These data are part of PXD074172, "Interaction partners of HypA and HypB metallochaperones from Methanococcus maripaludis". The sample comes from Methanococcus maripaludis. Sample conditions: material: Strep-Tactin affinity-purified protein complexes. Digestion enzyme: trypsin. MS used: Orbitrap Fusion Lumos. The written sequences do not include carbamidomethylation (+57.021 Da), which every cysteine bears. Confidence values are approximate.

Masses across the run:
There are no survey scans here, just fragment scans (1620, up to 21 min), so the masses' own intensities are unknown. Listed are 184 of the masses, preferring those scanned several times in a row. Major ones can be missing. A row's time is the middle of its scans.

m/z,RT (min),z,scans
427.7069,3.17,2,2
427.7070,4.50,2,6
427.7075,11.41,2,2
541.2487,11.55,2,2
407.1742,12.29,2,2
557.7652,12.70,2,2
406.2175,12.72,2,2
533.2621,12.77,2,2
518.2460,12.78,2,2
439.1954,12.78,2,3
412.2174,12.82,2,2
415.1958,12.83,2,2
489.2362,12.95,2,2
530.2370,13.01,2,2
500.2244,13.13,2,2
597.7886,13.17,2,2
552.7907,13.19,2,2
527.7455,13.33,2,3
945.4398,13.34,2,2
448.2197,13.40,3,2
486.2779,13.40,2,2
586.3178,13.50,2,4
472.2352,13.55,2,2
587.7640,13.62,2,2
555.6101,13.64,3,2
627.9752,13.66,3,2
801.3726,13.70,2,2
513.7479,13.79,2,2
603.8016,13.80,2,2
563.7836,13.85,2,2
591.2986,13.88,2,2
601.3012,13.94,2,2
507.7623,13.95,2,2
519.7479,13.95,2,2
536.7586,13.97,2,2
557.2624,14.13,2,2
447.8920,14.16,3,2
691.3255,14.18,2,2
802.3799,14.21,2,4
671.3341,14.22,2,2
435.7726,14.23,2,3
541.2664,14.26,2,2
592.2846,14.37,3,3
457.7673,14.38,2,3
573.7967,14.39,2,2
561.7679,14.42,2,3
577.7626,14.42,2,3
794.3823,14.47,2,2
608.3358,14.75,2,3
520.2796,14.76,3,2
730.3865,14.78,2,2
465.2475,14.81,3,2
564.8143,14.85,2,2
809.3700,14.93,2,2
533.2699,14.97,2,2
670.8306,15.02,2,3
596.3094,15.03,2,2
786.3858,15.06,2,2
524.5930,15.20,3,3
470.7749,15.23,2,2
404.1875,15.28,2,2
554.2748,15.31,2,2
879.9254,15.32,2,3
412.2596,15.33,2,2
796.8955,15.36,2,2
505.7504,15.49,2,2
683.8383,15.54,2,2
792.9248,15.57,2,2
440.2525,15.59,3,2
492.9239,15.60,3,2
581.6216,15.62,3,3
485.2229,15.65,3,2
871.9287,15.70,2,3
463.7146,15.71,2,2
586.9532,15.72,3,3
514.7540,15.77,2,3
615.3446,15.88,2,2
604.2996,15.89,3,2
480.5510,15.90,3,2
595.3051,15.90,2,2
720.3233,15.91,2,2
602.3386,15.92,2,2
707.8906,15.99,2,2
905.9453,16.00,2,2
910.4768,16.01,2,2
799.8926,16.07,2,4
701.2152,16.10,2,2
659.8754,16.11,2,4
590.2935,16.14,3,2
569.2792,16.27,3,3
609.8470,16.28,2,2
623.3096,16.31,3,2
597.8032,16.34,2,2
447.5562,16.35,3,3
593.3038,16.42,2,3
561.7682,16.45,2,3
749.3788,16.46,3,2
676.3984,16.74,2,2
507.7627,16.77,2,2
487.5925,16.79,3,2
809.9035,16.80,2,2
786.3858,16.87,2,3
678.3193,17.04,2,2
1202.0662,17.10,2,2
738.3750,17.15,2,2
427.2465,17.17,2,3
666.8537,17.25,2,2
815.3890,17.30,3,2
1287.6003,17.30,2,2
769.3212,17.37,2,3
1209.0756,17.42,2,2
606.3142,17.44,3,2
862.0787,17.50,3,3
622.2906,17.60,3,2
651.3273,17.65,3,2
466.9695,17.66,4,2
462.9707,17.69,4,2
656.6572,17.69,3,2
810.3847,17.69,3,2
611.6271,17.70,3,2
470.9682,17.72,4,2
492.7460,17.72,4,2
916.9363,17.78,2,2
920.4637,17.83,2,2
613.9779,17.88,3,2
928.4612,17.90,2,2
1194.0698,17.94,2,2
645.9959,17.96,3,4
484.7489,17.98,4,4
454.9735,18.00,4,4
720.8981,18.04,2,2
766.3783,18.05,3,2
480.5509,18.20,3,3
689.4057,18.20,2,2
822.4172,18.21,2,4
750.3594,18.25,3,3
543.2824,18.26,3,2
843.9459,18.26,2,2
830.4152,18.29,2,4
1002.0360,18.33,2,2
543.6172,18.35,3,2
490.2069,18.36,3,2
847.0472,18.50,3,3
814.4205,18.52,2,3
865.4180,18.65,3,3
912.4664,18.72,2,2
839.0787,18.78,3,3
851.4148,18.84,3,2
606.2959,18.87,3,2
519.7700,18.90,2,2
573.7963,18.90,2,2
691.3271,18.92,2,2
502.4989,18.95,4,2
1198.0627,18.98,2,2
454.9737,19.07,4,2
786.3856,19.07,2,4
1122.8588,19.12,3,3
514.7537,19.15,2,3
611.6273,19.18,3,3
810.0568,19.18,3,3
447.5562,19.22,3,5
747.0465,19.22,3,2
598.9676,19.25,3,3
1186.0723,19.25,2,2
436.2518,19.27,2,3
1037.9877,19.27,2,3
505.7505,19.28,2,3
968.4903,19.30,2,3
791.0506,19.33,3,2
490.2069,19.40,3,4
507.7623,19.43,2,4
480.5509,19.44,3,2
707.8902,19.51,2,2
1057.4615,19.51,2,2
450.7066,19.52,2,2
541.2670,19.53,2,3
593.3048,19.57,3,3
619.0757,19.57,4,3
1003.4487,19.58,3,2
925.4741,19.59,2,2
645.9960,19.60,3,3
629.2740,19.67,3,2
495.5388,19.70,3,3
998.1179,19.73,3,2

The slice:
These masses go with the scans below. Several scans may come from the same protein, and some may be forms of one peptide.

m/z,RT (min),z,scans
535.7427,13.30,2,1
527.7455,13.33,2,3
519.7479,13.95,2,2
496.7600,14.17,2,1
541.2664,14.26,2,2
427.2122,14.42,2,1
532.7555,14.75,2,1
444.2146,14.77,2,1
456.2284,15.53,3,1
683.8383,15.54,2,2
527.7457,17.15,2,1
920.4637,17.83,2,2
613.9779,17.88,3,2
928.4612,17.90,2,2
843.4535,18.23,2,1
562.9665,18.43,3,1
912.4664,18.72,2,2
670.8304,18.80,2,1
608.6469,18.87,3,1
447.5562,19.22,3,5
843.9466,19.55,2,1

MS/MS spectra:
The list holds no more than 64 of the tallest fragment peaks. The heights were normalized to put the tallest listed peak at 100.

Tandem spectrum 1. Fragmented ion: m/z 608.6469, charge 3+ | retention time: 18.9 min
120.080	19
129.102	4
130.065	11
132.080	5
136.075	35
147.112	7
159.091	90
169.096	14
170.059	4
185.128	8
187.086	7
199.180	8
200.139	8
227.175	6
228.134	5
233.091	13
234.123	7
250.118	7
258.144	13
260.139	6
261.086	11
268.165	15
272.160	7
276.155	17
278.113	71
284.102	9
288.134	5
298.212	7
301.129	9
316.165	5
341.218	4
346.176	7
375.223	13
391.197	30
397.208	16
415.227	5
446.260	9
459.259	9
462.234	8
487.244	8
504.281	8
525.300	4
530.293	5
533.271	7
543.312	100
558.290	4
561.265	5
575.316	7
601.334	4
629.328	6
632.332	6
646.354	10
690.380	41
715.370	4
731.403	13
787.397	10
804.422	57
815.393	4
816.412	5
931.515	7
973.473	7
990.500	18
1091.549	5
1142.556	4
ID: YNIIAASTWNFPAVEK, probability 0.99
Protein: Coenzyme F420 hydrogenase subunit alpha (fruA, Q6LXG9)
Peak assignments: {"immonium F": 120.080, "y1-18": 129.102, "immonium Y": 136.075, "y1": 147.112, "immonium W": 159.091, "PA internal": 169.096, "IA internal": 185.128, "II-28 internal": 199.180, "NI-28 internal": 200.139, "II internal": 227.175, "NI internal": 228.134, "a2": 250.118, "y2-18": 258.144, "TW-28 internal": 260.139, "b2-17": 261.086, "PAV internal": 268.165, "y5^2+": 272.160, "y2": 276.155, "b2": 278.113, "TW internal": 288.134, "IIA internal": 298.212, "WN internal": 301.129, "FPA internal": 316.165, "NII internal": 341.218, "y3": 375.223, "b3": 391.197, "PAVE internal": 397.208, "y4": 446.260, "y8-17^2+": 487.244, "b4": 504.281, "y5-18": 525.300, "y5": 543.312, "b5-17": 558.290, "b5": 575.316, "b6-17": 629.328, "b6": 646.354, "y6": 690.380, "b7-18": 715.370, "y7-17": 787.397, "y7": 804.422, "y8-17": 973.473, "y8": 990.500, "y9": 1091.549}

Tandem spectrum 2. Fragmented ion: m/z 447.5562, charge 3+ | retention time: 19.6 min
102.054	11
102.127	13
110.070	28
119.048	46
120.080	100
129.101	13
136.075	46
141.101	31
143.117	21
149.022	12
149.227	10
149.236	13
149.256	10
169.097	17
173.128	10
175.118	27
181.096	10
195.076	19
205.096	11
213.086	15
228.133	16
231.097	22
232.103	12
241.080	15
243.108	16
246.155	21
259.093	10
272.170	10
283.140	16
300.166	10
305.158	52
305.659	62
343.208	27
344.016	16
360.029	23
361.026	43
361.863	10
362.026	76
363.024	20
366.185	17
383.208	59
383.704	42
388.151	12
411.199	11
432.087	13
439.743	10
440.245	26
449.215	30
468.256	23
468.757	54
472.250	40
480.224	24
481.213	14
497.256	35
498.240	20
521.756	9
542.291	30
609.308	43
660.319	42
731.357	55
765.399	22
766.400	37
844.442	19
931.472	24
ID: EEFGIGVHEAPR, probability 0.99
Protein: Coenzyme F420 hydrogenase subunit alpha (fruA, Q6LXG9)
Peak assignments: {"a1": 102.054, "immonium H": 110.070, "immonium F": 120.080, "y1": 175.118, "GIG internal": 228.133, "a2": 231.097, "b2-18": 241.080, "b2": 259.093, "y2": 272.170, "y5^2+": 305.158, "y3": 343.208, "b3-18": 388.151, "y8^2+": 439.743, "y9^2+": 468.256, "y4": 472.250, "y5": 609.308, "y7": 765.399}

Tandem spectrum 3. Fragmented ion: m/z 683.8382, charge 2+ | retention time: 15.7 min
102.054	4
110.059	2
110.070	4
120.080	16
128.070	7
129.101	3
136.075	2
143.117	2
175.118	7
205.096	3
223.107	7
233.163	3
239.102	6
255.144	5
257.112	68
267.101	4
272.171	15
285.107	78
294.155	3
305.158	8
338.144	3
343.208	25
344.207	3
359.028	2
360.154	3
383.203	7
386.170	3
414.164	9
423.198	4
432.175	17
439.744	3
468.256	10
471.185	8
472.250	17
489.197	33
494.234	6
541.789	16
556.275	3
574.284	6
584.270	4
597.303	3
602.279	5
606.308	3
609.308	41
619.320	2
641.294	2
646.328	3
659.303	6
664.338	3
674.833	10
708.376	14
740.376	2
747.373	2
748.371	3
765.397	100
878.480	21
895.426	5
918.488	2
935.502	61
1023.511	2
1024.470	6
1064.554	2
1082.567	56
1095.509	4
Against scan 2, this peptide measures about 26.02 Da heavier. Shared peaks include scan 2's y1, y2, y3, y4, y5, y7, y8^2+ and y9^2+. Moved by the same mass: that scan's b2 to 285.107.
ID: [Delta:H(2)C(2)]-EEFGIGVHEAPR, probability 0.85
Protein: Coenzyme F420 hydrogenase subunit alpha (fruA, Q6LXG9)
Peak assignments: {"immonium E": 102.054, "immonium H": 110.070, "immonium F": 120.080, "a1": 128.070, "y1": 175.118, "FG internal": 205.096, "y2-17": 255.144, "a2": 257.112, "y2": 272.171, "b2": 285.107, "GVH internal": 294.155, "HEA internal": 338.144, "y3": 343.208, "y7^2+": 383.203, "b3-18": 414.164, "GVHE internal": 423.198, "b3": 432.175, "y8^2+": 439.744, "y9^2+": 468.256, "b4-18": 471.185, "y4": 472.250, "b4": 489.197, "y10^2+": 541.789, "a5": 574.284, "b5-18": 584.270, "y11-18^2+": 597.303, "b5": 602.279, "y11^2+": 606.308, "y5": 609.308, "b6-18": 641.294, "b6": 659.303, "precursor-18^2+": 674.833, "y6": 708.376, "y7-17": 748.371, "y7": 765.397, "y8": 878.480, "b8": 895.426, "y9": 935.502, "b9": 1024.470, "y10-18": 1064.554, "y10": 1082.567, "b10": 1095.509}

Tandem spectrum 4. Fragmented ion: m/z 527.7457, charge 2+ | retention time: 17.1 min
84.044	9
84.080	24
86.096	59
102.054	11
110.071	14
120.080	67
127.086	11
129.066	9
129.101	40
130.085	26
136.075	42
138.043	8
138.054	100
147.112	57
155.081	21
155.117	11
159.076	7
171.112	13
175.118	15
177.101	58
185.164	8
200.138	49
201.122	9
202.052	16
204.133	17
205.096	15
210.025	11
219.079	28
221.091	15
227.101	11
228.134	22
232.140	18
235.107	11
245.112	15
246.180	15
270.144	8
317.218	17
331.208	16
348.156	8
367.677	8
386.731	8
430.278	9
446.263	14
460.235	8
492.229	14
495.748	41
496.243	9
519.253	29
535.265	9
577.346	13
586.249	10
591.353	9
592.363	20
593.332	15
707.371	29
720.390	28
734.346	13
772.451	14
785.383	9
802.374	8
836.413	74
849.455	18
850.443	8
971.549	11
ID: AM[Oxidation]ENFEAVK, probability 0.99
Protein: Coenzyme F420 hydrogenase subunit alpha (fruA, Q6LXG9)
Peak assignments: {"immonium E-18": 84.044, "immonium K-17": 84.080, "immonium E": 102.054, "immonium F": 120.080, "y1-18": 129.101, "y1-17": 130.085, "y1": 147.112, "b2-64": 155.081, "b2": 219.079, "y2": 246.180, "y3": 317.218, "FEA internal": 348.156, "y4": 446.263, "y8^2+": 492.229, "precursor-64^2+": 495.748, "y5": 593.332, "y6": 707.371, "y7": 836.413}

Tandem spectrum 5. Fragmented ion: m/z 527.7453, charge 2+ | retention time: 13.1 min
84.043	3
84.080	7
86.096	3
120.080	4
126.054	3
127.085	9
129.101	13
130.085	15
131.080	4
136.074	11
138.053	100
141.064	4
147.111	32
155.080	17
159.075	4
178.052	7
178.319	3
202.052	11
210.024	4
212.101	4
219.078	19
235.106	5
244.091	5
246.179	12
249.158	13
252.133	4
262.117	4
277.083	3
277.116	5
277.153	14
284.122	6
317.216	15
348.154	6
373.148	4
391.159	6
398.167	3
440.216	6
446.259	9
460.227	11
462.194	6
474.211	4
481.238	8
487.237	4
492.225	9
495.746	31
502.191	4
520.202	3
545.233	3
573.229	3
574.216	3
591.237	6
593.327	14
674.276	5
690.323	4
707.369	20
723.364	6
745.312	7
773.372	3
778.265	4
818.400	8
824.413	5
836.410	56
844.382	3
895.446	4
Same precursor as scan 4, but 4 min earlier. Shared peaks include that scan's y1, y2, y3, y4, y5, y6, y7 and y8^2+.
ID: AM[Oxidation]ENFEAVK, probability 0.99
Protein: Coenzyme F420 hydrogenase subunit alpha (fruA, Q6LXG9)
Peak assignments: {"immonium E-18": 84.043, "immonium K-17": 84.080, "immonium F": 120.080, "y1-18": 129.101, "y1-17": 130.085, "y1": 147.111, "b2-64": 155.080, "b2": 219.078, "y2": 246.179, "b3-64": 284.122, "y3": 317.216, "FEA internal": 348.154, "ENF-18 internal": 373.148, "ENF internal": 391.159, "b4-64": 398.167, "y4": 446.259, "y8-64^2+": 460.227, "NFEA internal": 462.194, "y8^2+": 492.225, "precursor-64^2+": 495.746, "ENFE internal": 520.202, "b5-64": 545.233, "y5": 593.327, "b6-64": 674.276, "y6": 707.369, "b7-64": 745.312, "y7-18": 818.400, "y7": 836.410, "b8-64": 844.382}

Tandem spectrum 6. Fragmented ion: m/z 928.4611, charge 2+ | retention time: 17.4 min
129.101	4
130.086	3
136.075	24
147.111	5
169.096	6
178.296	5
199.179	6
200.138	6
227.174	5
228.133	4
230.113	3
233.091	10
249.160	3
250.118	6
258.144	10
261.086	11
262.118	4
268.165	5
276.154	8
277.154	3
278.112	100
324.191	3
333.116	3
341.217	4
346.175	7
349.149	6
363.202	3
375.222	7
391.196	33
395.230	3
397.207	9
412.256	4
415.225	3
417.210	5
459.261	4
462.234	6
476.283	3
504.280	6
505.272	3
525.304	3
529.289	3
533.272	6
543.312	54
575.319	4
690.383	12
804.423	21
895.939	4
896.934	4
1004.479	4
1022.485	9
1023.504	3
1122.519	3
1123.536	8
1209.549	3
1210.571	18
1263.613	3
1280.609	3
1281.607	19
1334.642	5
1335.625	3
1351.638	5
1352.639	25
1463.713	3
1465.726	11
Compared with scan 1, the neutral mass is about 31.99 Da heavier. Recurring here: that scan's b4, b5, y1, y2, y3, y5, y6 and y7. Moved by the same mass: scan 1's y8 to 1022.485, y9 to 1123.536.
ID: YNIIAASTW[Dioxidation]NFPAVEK, probability 0.90
Protein: Coenzyme F420 hydrogenase subunit alpha (fruA, Q6LXG9)
Peak assignments: {"y1-18": 129.101, "y1-17": 130.086, "immonium Y": 136.075, "y1": 147.111, "PA internal": 169.096, "II-28 internal": 199.179, "NI-28 internal": 200.138, "II internal": 227.174, "NI internal": 228.133, "AAS internal": 230.113, "a2": 250.118, "y2-18": 258.144, "b2-17": 261.086, "NF internal": 262.118, "PAV internal": 268.165, "y2": 276.154, "b2": 278.112, "W[Dioxidation]N internal": 333.116, "NII internal": 341.217, "a3": 363.202, "y3": 375.222, "b3": 391.196, "PAVE internal": 397.207, "NIIA internal": 412.256, "a4": 476.283, "b4": 504.280, "y5-18": 525.304, "y5": 543.312, "b5": 575.319, "y6": 690.383, "y7": 804.423, "y8-18": 1004.479, "y8": 1022.485, "y9": 1123.536, "y10": 1210.571, "y11": 1281.607, "y12-18": 1334.642, "y12-17": 1335.625, "y12": 1352.639, "y13": 1465.726}

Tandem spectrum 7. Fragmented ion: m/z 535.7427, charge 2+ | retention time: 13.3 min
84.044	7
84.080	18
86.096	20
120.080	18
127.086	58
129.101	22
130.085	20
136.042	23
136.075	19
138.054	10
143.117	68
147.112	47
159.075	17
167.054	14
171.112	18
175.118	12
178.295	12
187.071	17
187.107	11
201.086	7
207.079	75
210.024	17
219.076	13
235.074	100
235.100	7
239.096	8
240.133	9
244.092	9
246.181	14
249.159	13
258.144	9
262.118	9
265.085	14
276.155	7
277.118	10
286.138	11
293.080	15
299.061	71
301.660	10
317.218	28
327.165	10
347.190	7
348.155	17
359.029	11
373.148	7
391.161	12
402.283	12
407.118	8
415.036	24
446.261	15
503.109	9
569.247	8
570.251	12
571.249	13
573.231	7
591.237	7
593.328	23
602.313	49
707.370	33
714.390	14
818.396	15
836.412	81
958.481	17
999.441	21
Against scan 4, this peptide measures about 15.99 Da heavier. Recurring here: scan 4's y1, y2, y3, y4, y5, y6 and y7. Moved by the same mass: scan 4's b2 to 235.074.
ID: AM[Dioxidation]ENFEAVK, probability 0.90
Protein: Coenzyme F420 hydrogenase subunit alpha (fruA, Q6LXG9)
Peak assignments: {"immonium E-18": 84.044, "immonium K-17": 84.080, "immonium F": 120.080, "y1-18": 129.101, "y1-17": 130.085, "y1": 147.112, "a2": 207.079, "b2": 235.074, "y2": 246.181, "y3": 317.218, "FEA internal": 348.155, "ENF-18 internal": 373.148, "ENF internal": 391.161, "y4": 446.261, "y5": 593.328, "y6": 707.370, "y7-18": 818.396, "y7": 836.412, "y8": 999.441}

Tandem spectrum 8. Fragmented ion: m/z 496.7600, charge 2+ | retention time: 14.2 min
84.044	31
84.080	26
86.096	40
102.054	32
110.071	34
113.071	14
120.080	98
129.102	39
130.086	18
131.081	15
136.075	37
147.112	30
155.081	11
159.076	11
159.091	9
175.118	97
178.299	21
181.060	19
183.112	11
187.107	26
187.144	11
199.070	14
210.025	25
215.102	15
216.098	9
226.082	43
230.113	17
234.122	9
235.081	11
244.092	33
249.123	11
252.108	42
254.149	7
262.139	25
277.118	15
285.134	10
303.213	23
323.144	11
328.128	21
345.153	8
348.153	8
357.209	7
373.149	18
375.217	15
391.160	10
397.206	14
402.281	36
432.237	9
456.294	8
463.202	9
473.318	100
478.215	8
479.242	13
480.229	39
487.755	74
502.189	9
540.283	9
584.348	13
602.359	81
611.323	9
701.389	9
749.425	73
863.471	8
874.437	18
ID: ENFEAVKR, probability 0.99
Protein: Coenzyme F420 hydrogenase subunit alpha (fruA, Q6LXG9)
Peak assignments: {"immonium E-18": 84.044, "immonium K-17": 84.080, "a1": 102.054, "immonium F": 120.080, "y1": 175.118, "a2": 216.098, "b2-18": 226.082, "b2": 244.092, "FE-28 internal": 249.123, "FE internal": 277.118, "y2": 303.213, "FEA internal": 348.153, "b3-18": 373.149, "y6^2+": 375.217, "b3": 391.160, "y3": 402.281, "y7^2+": 432.237, "y4-17": 456.294, "y4": 473.318, "precursor-18^2+": 487.755, "b4-18": 502.189, "y5-18": 584.348, "y5": 602.359, "y6": 749.425, "y7": 863.471}

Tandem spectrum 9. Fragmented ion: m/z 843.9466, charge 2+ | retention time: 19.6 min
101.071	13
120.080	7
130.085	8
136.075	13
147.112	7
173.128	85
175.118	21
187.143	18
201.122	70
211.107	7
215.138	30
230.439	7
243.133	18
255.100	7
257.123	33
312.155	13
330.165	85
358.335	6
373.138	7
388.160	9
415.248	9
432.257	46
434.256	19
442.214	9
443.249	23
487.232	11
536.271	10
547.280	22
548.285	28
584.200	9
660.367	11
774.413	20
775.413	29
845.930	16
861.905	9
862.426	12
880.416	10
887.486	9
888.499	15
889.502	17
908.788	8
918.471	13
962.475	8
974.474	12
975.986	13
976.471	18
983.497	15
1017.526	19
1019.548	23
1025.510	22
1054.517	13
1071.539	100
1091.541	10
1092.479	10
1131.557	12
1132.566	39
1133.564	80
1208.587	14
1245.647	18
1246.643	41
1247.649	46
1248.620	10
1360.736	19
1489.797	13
ID: SLELIDELNIN[Deamidated]GTVR, probability 0.99
Protein: Coenzyme F420 hydrogenase subunit alpha (fruA, Q6LXG9)
Peak assignments: {"a2": 173.128, "y1": 175.118, "b2": 201.122, "b3-18": 312.155, "b3": 330.165, "y4": 432.257, "b4": 443.249, "y5": 547.280, "y6": 660.367, "y7": 774.413, "y8": 887.486, "y10": 1131.557}

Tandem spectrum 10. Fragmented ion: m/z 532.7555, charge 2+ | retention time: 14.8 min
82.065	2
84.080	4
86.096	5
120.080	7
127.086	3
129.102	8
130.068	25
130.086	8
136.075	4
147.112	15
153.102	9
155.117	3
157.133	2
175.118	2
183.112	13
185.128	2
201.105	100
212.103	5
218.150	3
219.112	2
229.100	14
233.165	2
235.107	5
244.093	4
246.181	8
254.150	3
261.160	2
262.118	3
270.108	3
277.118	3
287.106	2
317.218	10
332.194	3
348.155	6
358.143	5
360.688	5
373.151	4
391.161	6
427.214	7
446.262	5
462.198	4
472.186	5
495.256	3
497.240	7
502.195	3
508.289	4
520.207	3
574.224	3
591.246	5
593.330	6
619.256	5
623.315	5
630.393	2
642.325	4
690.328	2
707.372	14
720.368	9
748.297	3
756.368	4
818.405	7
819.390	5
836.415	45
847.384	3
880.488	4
Relative to scan 7, the neutral mass is about 5.97 Da lighter. Shared peaks include that scan's y1, y2, y3, y4, y5, y6 and y7. Shifted by that mass: scan 7's b2 to 229.100.
ID: [Delta:H(2)C(2)]-AMENFEAVK, probability 0.60
Protein: Coenzyme F420 hydrogenase subunit alpha (fruA, Q6LXG9), if the peptide is right
Peak assignments: {"immonium K-17": 84.080, "immonium F": 120.080, "y1-18": 129.102, "y1-17": 130.086, "y1": 147.112, "a2": 201.105, "b2": 229.100, "EN internal": 244.093, "y2": 246.181, "NF internal": 262.118, "FE internal": 277.118, "y3": 317.218, "FEA internal": 348.155, "b3": 358.143, "ENF-18 internal": 373.151, "ENF internal": 391.161, "y4": 446.262, "NFEA internal": 462.198, "b4": 472.186, "ENFE internal": 520.207, "y5": 593.330, "b5": 619.256, "y6": 707.372, "b6": 748.297, "y7-18": 818.405, "y7-17": 819.390, "y7": 836.415}

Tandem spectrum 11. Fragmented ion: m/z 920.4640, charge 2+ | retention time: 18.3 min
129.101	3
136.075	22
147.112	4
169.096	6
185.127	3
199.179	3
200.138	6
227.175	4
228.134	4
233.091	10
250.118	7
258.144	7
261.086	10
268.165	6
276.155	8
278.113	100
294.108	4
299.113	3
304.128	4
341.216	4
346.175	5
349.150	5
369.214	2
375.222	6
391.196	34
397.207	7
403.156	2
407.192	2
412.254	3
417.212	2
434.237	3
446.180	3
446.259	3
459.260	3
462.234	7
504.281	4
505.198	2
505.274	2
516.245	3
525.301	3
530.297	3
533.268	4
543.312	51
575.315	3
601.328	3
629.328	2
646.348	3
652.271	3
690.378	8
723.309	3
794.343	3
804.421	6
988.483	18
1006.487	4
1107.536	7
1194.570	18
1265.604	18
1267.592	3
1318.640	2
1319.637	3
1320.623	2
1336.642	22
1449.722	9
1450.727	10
Compared with scan 1, this peptide measures about 15.99 Da heavier. The peaks in common include that scan's b6, y1, y2, y3, y4, y5, y6 and y7. Shifted by that mass: that scan's y8 to 1006.487, y9 to 1107.536.
ID: YNIIAASTW[Oxidation]NFPAVEK, probability 0.90
Protein: Coenzyme F420 hydrogenase subunit alpha (fruA, Q6LXG9)
Peak assignments: {"y1-18": 129.101, "immonium Y": 136.075, "y1": 147.112, "PA internal": 169.096, "IA internal": 185.127, "II-28 internal": 199.179, "NI-28 internal": 200.138, "II internal": 227.175, "NI internal": 228.134, "a2": 250.118, "y2-18": 258.144, "b2-17": 261.086, "PAV internal": 268.165, "y2": 276.155, "b2": 278.113, "TW[Oxidation] internal": 304.128, "NII internal": 341.216, "y3": 375.222, "b3": 391.196, "PAVE internal": 397.207, "NIIA internal": 412.254, "y4": 446.259, "b4": 504.281, "STW[Oxidation]N internal": 505.198, "y5-18": 525.301, "y5": 543.312, "b5": 575.315, "b6-17": 629.328, "b6": 646.348, "y6": 690.378, "y7": 804.421, "y8-18": 988.483, "y8": 1006.487, "y9": 1107.536, "y10": 1194.570, "y11": 1265.604, "y12-18": 1318.640, "y12-17": 1319.637, "y12": 1336.642, "y13": 1449.722, "y13 M+1": 1450.727}

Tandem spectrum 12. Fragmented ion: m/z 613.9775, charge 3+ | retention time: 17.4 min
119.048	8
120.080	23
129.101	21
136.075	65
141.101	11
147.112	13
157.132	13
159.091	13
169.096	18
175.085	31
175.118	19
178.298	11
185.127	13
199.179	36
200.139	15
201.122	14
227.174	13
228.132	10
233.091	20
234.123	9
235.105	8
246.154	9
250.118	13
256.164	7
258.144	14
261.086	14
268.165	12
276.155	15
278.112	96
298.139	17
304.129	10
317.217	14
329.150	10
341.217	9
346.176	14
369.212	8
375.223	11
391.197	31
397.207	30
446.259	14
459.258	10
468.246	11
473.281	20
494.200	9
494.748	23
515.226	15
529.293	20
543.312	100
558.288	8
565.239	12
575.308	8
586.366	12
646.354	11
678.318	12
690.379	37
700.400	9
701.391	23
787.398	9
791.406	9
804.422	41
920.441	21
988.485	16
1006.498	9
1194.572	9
Same neutral mass as scan 11, at another charge. Shared peaks include scan 11's y2, y3, y4, y5, y6, y7, y8 and y10.
ID: YNIIAASTW[Oxidation]NFPAVEK, probability 0.90
Protein: Coenzyme F420 hydrogenase subunit alpha (fruA, Q6LXG9)
Peak assignments: {"immonium F": 120.080, "y1-18": 129.101, "immonium Y": 136.075, "PA-28 internal": 141.101, "y1": 147.112, "IA-28 internal": 157.132, "immonium W": 159.091, "PA internal": 169.096, "IA internal": 185.127, "II-28 internal": 199.179, "NI-28 internal": 200.139, "II internal": 227.174, "NI internal": 228.132, "a2": 250.118, "IAA internal": 256.164, "y2-18": 258.144, "b2-17": 261.086, "PAV internal": 268.165, "y2": 276.155, "b2": 278.112, "TW[Oxidation] internal": 304.129, "NII internal": 341.217, "y3": 375.223, "b3": 391.197, "PAVE internal": 397.207, "y4": 446.259, "y8-18^2+": 494.748, "y5": 543.312, "b5-17": 558.288, "TW[Oxidation]NF internal": 565.239, "b6": 646.354, "y6": 690.379, "y7-17": 787.398, "y7": 804.422, "y8-18": 988.485, "y8": 1006.498, "y10": 1194.572}

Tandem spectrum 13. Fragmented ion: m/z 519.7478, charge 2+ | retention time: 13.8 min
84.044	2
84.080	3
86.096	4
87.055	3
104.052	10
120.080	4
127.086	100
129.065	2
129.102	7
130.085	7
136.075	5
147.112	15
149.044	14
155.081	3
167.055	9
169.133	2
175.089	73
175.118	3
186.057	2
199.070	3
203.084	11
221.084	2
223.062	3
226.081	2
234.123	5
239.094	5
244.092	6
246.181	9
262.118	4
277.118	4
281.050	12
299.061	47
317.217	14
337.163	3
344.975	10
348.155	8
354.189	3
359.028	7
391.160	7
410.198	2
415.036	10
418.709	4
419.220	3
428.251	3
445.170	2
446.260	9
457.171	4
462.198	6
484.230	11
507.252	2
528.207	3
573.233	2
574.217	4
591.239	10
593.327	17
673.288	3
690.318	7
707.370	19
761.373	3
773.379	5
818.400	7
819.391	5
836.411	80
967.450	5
Against scan 5, the neutral mass is about 16.00 Da lighter. Recurring here: that scan's y1, y2, y3, y4, y5, y6 and y7. Shifted by that mass, divided by the ion's charge: that scan's b2 to 203.084, y8^2+ to 484.230.
ID: AMENFEAVK, probability 0.99
Protein: Coenzyme F420 hydrogenase subunit alpha (fruA, Q6LXG9)
Peak assignments: {"immonium E-18": 84.044, "immonium K-17": 84.080, "immonium N": 87.055, "immonium M": 104.052, "immonium F": 120.080, "y1-18": 129.102, "y1-17": 130.085, "y1": 147.112, "a2": 175.089, "b2": 203.084, "EN-18 internal": 226.081, "NF-28 internal": 234.123, "EN internal": 244.092, "y2": 246.181, "NF internal": 262.118, "FE internal": 277.118, "y3": 317.217, "FEA internal": 348.155, "y6^2+": 354.189, "ENF internal": 391.160, "y7-17^2+": 410.198, "y7^2+": 418.709, "y4-18": 428.251, "y4": 446.260, "NFEA internal": 462.198, "y8^2+": 484.230, "y5": 593.327, "y6": 707.370, "y7-18": 818.400, "y7-17": 819.391, "y7": 836.411, "y8": 967.450}

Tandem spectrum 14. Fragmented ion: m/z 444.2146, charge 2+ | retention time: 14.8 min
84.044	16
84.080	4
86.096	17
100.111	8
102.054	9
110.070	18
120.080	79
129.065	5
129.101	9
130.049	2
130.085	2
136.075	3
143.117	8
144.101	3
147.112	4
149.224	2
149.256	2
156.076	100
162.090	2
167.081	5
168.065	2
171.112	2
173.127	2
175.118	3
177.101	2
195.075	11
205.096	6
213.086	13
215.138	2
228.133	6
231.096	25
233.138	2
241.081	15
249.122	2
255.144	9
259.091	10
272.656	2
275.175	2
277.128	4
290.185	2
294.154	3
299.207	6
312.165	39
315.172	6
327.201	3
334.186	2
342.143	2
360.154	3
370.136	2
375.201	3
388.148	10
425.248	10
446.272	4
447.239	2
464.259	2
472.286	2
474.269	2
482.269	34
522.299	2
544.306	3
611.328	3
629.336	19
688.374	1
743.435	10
Compared with scan 2, this peptide measures about 453.23 Da lighter. The peaks in common include that scan's b2. Moved by the same mass: that scan's y5 to 156.076 (y1 here), y7 to 312.165 (y3 here).
ID: EEFGIGVH, probability 0.99
Protein: Coenzyme F420 hydrogenase subunit alpha (fruA, Q6LXG9)
Peak assignments: {"immonium E-18": 84.044, "immonium L/I": 86.096, "a1": 102.054, "immonium H": 110.070, "immonium F": 120.080, "GI-28 internal": 143.117, "y1": 156.076, "GI internal": 171.112, "FG-28 internal": 177.101, "FG internal": 205.096, "GIG internal": 228.133, "a2": 231.096, "b2-18": 241.081, "y2": 255.144, "b2": 259.091, "y3-18": 294.154, "y3": 312.165, "y6^2+": 315.172, "GIGV internal": 327.201, "FGIG internal": 375.201, "b3-18": 388.148, "y4": 425.248, "y5": 482.269, "y6": 629.336}

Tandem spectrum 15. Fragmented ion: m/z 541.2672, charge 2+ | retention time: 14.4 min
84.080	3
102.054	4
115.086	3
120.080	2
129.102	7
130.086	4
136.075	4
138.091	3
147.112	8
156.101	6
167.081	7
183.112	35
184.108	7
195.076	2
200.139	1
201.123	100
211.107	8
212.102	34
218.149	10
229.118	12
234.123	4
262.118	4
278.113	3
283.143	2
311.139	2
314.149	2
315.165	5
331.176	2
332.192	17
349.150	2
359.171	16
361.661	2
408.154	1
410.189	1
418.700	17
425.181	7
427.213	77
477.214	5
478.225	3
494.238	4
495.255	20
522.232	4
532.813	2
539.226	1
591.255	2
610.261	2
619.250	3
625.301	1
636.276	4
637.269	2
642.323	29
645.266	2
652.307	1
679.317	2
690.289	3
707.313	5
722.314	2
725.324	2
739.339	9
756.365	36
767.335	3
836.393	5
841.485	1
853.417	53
ID: EVPNFYNAK, probability 0.99
Protein: Coenzyme F420 hydrogenase subunit alpha (fruA, Q6LXG9)
Peak assignments: {"immonium K-17": 84.080, "a1": 102.054, "immonium F": 120.080, "y1-18": 129.102, "y1-17": 130.086, "immonium Y": 136.075, "y1": 147.112, "PN-28 internal": 184.108, "y2-18": 200.139, "a2": 201.123, "b2-18": 211.107, "PN internal": 212.102, "y2": 218.149, "b2": 229.118, "NF-28 internal": 234.123, "NF internal": 262.118, "YN internal": 278.113, "FY-28 internal": 283.143, "FY internal": 311.139, "y3-17": 315.165, "y3": 332.192, "YNA internal": 349.150, "PNF internal": 359.171, "y7-17^2+": 418.700, "NFY internal": 425.181, "y7^2+": 427.213, "y4-17": 478.225, "y4": 495.255, "PNFY internal": 522.232, "NFYN internal": 539.226, "y5-17": 625.301, "PNFYN internal": 636.276, "y5": 642.323, "PNFYNA internal": 707.313, "y6-17": 739.339, "y6": 756.365, "y7-17": 836.393, "y7": 853.417}

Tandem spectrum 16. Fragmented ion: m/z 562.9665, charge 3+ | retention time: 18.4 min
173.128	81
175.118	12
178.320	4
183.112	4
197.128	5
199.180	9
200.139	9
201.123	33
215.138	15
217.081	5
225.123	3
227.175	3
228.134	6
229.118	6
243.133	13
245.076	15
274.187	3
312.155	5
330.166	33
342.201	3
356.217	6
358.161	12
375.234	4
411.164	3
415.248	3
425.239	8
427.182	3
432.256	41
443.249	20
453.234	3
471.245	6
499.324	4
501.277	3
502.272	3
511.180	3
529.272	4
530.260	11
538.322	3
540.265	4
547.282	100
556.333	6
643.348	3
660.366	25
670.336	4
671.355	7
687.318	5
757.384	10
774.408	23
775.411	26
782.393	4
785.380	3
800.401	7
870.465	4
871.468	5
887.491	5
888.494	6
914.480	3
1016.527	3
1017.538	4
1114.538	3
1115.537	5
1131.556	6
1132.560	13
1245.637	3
The same neutral mass as scan 9, at another charge. Shared peaks include scan 9's b4, y1, y4, y5, y6, y7, y8 and y10.
ID: SLELIDELNIN[Deamidated]GTVR, probability 0.99
Protein: Coenzyme F420 hydrogenase subunit alpha (fruA, Q6LXG9)
Peak assignments: {"a2": 173.128, "y1": 175.118, "b2-18": 183.112, "LI-28 internal": 199.180, "LN-28 internal": 200.139, "b2": 201.123, "LE-28 internal": 215.138, "DE-28 internal": 217.081, "LE-18 internal": 225.123, "LI internal": 227.175, "LN internal": 228.134, "ID internal": 229.118, "LE internal": 243.133, "DE internal": 245.076, "y2": 274.187, "b3-18": 312.155, "b3": 330.166, "LID internal": 342.201, "LEL internal": 356.217, "IDE internal": 358.161, "y3": 375.234, "b4-18": 425.239, "y4": 432.256, "b4": 443.249, "ELID internal": 471.245, "y5-18": 529.272, "y5-17": 530.260, "b5-18": 538.322, "y5": 547.282, "b5": 556.333, "y6": 660.366, "b6": 671.355, "y7-17": 757.384, "y7": 774.408, "b7-18": 782.393, "b7": 800.401, "y8-17": 870.465, "y8": 887.491, "y9": 1016.527, "y10-17": 1114.538, "y10": 1131.556}

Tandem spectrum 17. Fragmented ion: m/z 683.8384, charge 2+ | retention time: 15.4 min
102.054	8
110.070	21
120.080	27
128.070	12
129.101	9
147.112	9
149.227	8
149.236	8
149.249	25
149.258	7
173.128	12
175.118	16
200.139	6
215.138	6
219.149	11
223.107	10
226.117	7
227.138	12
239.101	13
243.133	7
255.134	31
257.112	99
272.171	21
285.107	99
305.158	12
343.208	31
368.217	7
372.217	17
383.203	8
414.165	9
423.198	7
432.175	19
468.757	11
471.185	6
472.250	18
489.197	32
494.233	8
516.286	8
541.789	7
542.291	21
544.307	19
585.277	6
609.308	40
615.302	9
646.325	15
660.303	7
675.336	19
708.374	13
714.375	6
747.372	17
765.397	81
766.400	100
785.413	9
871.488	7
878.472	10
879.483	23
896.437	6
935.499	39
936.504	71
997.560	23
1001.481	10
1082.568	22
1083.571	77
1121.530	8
The same precursor as scan 3 and at about the same time. Recurring here: that scan's y4, y5, y6, y7, y7^2+, y9, y10 and y10^2+.
ID: [Delta:H(2)C(2)]-EEFGIGVHEAPR, probability 0.85
Protein: Coenzyme F420 hydrogenase subunit alpha (fruA, Q6LXG9)
Peak assignments: {"immonium E": 102.054, "immonium H": 110.070, "immonium F": 120.080, "a1": 128.070, "y1": 175.118, "a2": 257.112, "y2": 272.171, "b2": 285.107, "y3": 343.208, "y7^2+": 383.203, "b3-18": 414.165, "GVHE internal": 423.198, "b3": 432.175, "b4-18": 471.185, "y4": 472.250, "b4": 489.197, "y10^2+": 541.789, "y5": 609.308, "y6": 708.374, "y7": 765.397, "y9": 935.499, "y10": 1082.568}

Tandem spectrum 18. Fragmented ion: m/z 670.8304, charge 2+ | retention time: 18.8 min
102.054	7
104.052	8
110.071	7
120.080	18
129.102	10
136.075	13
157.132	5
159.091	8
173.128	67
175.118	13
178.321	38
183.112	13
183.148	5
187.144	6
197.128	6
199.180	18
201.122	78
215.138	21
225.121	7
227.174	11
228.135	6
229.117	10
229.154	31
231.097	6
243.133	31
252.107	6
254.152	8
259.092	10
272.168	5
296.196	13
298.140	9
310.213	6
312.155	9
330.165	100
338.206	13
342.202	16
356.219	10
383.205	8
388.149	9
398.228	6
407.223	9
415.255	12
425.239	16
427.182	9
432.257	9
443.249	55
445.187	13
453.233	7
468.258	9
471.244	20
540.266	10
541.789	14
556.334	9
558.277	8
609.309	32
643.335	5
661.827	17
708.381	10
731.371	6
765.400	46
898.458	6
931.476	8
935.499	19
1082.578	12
Same neutral mass as scan 2, at another charge. Shared peaks include scan 2's b2, y1, y2, y5, y7 and y9^2+.
ID: EEFGIGVHEAPR, probability 0.99
Protein: Coenzyme F420 hydrogenase subunit alpha (fruA, Q6LXG9)
Peak assignments: {"a1": 102.054, "immonium H": 110.071, "immonium F": 120.080, "y1": 175.118, "GIG internal": 228.135, "a2": 231.097, "b2": 259.092, "y2": 272.168, "EAP internal": 298.140, "y7^2+": 383.205, "b3-18": 388.149, "y9^2+": 468.258, "y10^2+": 541.789, "y5": 609.309, "precursor-18^2+": 661.827, "y6": 708.381, "y7": 765.400, "y9": 935.499, "y10": 1082.578}

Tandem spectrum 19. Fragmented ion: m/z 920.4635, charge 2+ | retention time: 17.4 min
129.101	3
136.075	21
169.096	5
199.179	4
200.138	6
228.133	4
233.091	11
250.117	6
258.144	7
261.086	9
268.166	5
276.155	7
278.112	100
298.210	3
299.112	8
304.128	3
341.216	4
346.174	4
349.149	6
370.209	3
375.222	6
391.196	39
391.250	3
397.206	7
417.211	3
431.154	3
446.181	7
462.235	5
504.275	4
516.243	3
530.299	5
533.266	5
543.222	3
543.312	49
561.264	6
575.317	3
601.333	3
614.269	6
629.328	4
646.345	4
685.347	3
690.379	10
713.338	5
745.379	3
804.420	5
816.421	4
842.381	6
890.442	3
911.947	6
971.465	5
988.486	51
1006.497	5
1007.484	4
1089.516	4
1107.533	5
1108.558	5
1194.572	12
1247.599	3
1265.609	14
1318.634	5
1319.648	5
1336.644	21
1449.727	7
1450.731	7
The same precursor as scan 11. The peaks in common include scan 11's y6, y7, y8, y9, y10, y11, y12 and y13.
ID: YNIIAASTW[Oxidation]NFPAVEK, probability 0.90
Protein: Coenzyme F420 hydrogenase subunit alpha (fruA, Q6LXG9)
Peak assignments: {"y1-18": 129.101, "immonium Y": 136.075, "PA internal": 169.096, "NI-28 internal": 200.138, "NI internal": 228.133, "a2": 250.117, "y2-18": 258.144, "b2-17": 261.086, "PAV internal": 268.166, "y2": 276.155, "b2": 278.112, "IIA internal": 298.210, "TW[Oxidation] internal": 304.128, "NII internal": 341.216, "y3": 375.222, "b3": 391.196, "PAVE internal": 397.206, "b4": 504.275, "y5": 543.312, "b5": 575.317, "b6-17": 629.328, "y6": 690.379, "y7": 804.420, "b8-18": 816.421, "precursor-17^2+": 911.947, "y8-18": 988.486, "y8": 1006.497, "y9": 1107.533, "y10": 1194.572, "y11-18": 1247.599, "y11": 1265.609, "y12-18": 1318.634, "y12-18 M+1": 1319.648, "y12": 1336.644, "y13": 1449.727, "y13 M+1": 1450.731}

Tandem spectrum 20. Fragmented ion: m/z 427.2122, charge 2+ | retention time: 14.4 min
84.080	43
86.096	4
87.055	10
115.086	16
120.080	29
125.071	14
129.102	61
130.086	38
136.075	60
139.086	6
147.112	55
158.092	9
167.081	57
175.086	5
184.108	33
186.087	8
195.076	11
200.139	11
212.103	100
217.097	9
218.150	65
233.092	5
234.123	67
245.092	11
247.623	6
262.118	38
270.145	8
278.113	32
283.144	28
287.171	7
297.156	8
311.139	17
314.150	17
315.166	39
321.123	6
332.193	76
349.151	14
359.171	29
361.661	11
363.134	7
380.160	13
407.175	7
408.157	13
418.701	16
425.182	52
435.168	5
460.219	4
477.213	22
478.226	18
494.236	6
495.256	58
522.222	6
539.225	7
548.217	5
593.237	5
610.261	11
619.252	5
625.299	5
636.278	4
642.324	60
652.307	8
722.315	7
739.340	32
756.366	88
Relative to scan 15, the neutral mass is about 228.11 Da lighter. The peaks in common include scan 15's y1, y2, y3, y4, y5 and y6.
ID: PNFYNAK, probability 0.99
Protein: Coenzyme F420 hydrogenase subunit alpha (fruA, Q6LXG9)
Peak assignments: {"immonium K-17": 84.080, "immonium N": 87.055, "immonium F": 120.080, "y1-18": 129.102, "y1-17": 130.086, "immonium Y": 136.075, "y1": 147.112, "NA-28 internal": 158.092, "a2": 184.108, "NA internal": 186.087, "b2-17": 195.076, "y2-18": 200.139, "b2": 212.103, "y2": 218.150, "NF-28 internal": 234.123, "NF internal": 262.118, "YN internal": 278.113, "FY-28 internal": 283.144, "FY internal": 311.139, "y3-17": 315.166, "y3": 332.193, "YNA internal": 349.151, "b3": 359.171, "precursor-17^2+": 418.701, "NFY internal": 425.182, "y4-17": 478.226, "y4": 495.256, "NFYN internal": 539.225, "b5-17": 619.252, "y5-17": 625.299, "b5": 636.278, "y5": 642.324, "y6-17": 739.340, "y6": 756.366}

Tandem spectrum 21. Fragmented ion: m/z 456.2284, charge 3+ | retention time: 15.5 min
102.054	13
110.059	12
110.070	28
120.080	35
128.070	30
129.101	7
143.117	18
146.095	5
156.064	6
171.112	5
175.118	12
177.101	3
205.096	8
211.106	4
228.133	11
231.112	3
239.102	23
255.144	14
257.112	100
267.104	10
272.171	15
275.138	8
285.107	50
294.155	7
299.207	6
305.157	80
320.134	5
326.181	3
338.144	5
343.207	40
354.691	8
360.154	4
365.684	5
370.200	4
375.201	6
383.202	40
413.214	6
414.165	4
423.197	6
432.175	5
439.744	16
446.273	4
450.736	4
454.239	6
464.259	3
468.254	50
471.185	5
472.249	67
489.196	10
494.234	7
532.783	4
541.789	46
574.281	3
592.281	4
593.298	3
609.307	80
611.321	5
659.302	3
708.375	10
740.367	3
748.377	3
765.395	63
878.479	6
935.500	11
The same neutral mass as scan 17, in a different charge state and at about the same time. Recurring here: that scan's y3, y4, y5, y6, y7, y7^2+, y9 and y10^2+.
ID: [Delta:H(2)C(2)]-EEFGIGVHEAPR, probability 0.90
Protein: Coenzyme F420 hydrogenase subunit alpha (fruA, Q6LXG9)
Peak assignments: {"immonium E": 102.054, "immonium H": 110.070, "immonium F": 120.080, "a1": 128.070, "GI-28 internal": 143.117, "b1": 156.064, "GI internal": 171.112, "y1": 175.118, "FG-28 internal": 177.101, "FG internal": 205.096, "GIG internal": 228.133, "y2-17": 255.144, "a2": 257.112, "y2": 272.171, "b2": 285.107, "GVH internal": 294.155, "y5^2+": 305.157, "HEA-18 internal": 320.134, "y3-17": 326.181, "HEA internal": 338.144, "y3": 343.207, "y6^2+": 354.691, "FGIG internal": 375.201, "y7^2+": 383.202, "b3-18": 414.165, "GVHE internal": 423.197, "b3": 432.175, "y8^2+": 439.744, "y4-18": 454.239, "y9^2+": 468.254, "b4-18": 471.185, "y4": 472.249, "b4": 489.196, "y10-18^2+": 532.783, "y10^2+": 541.789, "y5-17": 592.281, "y5": 609.307, "b6": 659.302, "y6": 708.375, "y7-17": 748.377, "y7": 765.395, "y8": 878.479, "y9": 935.500}

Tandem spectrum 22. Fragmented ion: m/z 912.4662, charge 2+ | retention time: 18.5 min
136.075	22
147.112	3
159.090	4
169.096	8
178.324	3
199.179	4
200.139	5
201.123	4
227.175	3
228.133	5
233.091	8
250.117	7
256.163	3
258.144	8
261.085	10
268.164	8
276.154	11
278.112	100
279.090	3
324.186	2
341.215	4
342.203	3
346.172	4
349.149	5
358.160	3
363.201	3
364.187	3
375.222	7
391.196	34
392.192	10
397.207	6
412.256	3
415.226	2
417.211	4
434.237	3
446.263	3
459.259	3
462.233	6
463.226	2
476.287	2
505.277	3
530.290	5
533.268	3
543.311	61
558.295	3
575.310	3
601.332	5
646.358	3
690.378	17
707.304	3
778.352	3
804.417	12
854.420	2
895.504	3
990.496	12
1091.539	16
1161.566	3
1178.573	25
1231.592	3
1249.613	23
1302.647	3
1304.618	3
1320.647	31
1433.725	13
Same neutral mass as scan 1, in a different charge state and at about the same time. The peaks in common include scan 1's y2, y3, y4, y5, y6, y7, y8 and y9.
ID: YNIIAASTWNFPAVEK, probability 0.99
Protein: Coenzyme F420 hydrogenase subunit alpha (fruA, Q6LXG9)
Peak assignments: {"immonium Y": 136.075, "y1": 147.112, "immonium W": 159.090, "PA internal": 169.096, "II-28 internal": 199.179, "NI-28 internal": 200.139, "II internal": 227.175, "NI internal": 228.133, "a2": 250.117, "IAA internal": 256.163, "y2-18": 258.144, "b2-17": 261.085, "PAV internal": 268.164, "y2": 276.154, "b2": 278.112, "NII internal": 341.215, "a3": 363.201, "y3": 375.222, "b3": 391.196, "PAVE internal": 397.207, "NIIA internal": 412.256, "y4": 446.263, "y5": 543.311, "b5-17": 558.295, "b5": 575.310, "b6": 646.358, "y6": 690.378, "y7": 804.417, "y8": 990.496, "y9": 1091.539, "y10-17": 1161.566, "y10": 1178.573, "y11-18": 1231.592, "y11": 1249.613, "y12-18": 1302.647, "y12": 1320.647, "y13": 1433.725}

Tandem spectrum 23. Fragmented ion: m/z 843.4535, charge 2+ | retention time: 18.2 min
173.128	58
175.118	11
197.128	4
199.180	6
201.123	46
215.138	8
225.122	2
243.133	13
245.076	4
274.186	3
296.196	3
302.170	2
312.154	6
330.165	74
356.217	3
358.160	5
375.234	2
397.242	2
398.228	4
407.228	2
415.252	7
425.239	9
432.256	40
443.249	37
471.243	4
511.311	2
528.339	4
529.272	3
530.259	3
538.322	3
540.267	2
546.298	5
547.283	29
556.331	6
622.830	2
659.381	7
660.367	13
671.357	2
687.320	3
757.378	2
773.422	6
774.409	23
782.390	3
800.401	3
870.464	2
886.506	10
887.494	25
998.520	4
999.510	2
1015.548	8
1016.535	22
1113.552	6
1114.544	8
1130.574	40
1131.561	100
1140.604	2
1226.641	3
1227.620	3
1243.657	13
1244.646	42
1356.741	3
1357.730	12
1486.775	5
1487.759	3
Compared with scan 16, the neutral mass is about 0.99 Da lighter. Recurring here: that scan's b4, b5, b6, b7, y1, y2, y3 and y4. Moved by the same mass: scan 16's y5 to 546.298, y6 to 659.381, y7 to 773.422, y8 to 886.506, y9 to 1015.548.
ID: SLELIDELNINGTVR, probability 0.99
Protein: Coenzyme F420 hydrogenase subunit alpha (fruA, Q6LXG9)
Peak assignments: {"a2": 173.128, "y1": 175.118, "b2": 201.123, "LE-28 internal": 215.138, "LE-18 internal": 225.122, "LE internal": 243.133, "DE internal": 245.076, "y2": 274.186, "a3": 302.170, "b3-18": 312.154, "b3": 330.165, "LEL internal": 356.217, "IDE internal": 358.160, "y3": 375.234, "a4": 415.252, "b4-18": 425.239, "y4": 432.256, "b4": 443.249, "ELID internal": 471.243, "a5": 528.339, "y5-17": 529.272, "b5-18": 538.322, "y5": 546.298, "b5": 556.331, "y6": 659.381, "b6": 671.357, "y7": 773.422, "b7-18": 782.390, "b7": 800.401, "y8": 886.506, "y9-17": 998.520, "y9": 1015.548, "y10-17": 1113.552, "y10": 1130.574, "b10": 1140.604, "y11-17": 1226.641, "y11": 1243.657, "y12": 1356.741}

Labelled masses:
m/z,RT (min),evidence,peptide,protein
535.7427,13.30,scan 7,AM[Dioxidation]ENFEAVK,fruA
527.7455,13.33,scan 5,AM[Oxidation]ENFEAVK,fruA
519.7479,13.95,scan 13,AMENFEAVK,fruA
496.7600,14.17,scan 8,ENFEAVKR,fruA
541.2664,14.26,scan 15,EVPNFYNAK,fruA
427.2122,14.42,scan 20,PNFYNAK,fruA
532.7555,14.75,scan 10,[Delta:H(2)C(2)]-AMENFEAVK (uncertain),"fruA, if the peptide is right"
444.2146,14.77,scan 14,EEFGIGVH,fruA
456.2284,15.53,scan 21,[Delta:H(2)C(2)]-EEFGIGVHEAPR,fruA
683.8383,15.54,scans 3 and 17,[Delta:H(2)C(2)]-EEFGIGVHEAPR,fruA
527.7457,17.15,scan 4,AM[Oxidation]ENFEAVK,fruA
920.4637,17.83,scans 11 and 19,YNIIAASTW[Oxidation]NFPAVEK,fruA
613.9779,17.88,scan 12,YNIIAASTW[Oxidation]NFPAVEK,fruA
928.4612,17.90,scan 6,YNIIAASTW[Dioxidation]NFPAVEK,fruA
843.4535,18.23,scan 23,SLELIDELNINGTVR,fruA
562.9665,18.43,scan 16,SLELIDELNIN[Deamidated]GTVR,fruA
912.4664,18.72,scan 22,YNIIAASTWNFPAVEK,fruA
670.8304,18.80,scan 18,EEFGIGVHEAPR,fruA
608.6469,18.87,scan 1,YNIIAASTWNFPAVEK,fruA
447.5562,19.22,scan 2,EEFGIGVHEAPR,fruA
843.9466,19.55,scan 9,SLELIDELNIN[Deamidated]GTVR,fruA

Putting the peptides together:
- Scans 1, 2, 3, 4, 5, 6, 7, 8, 9, 11, 12, 13, 14, 15, 16, 17, 18, 19, 20, 21, 22 and 23: 8 peptides of Coenzyme F420 hydrogenase subunit alpha (fruA, Q6LXG9). These scans cover residues 293-338 and 356-371 of its 414 residues. Scan 10 may belong here too.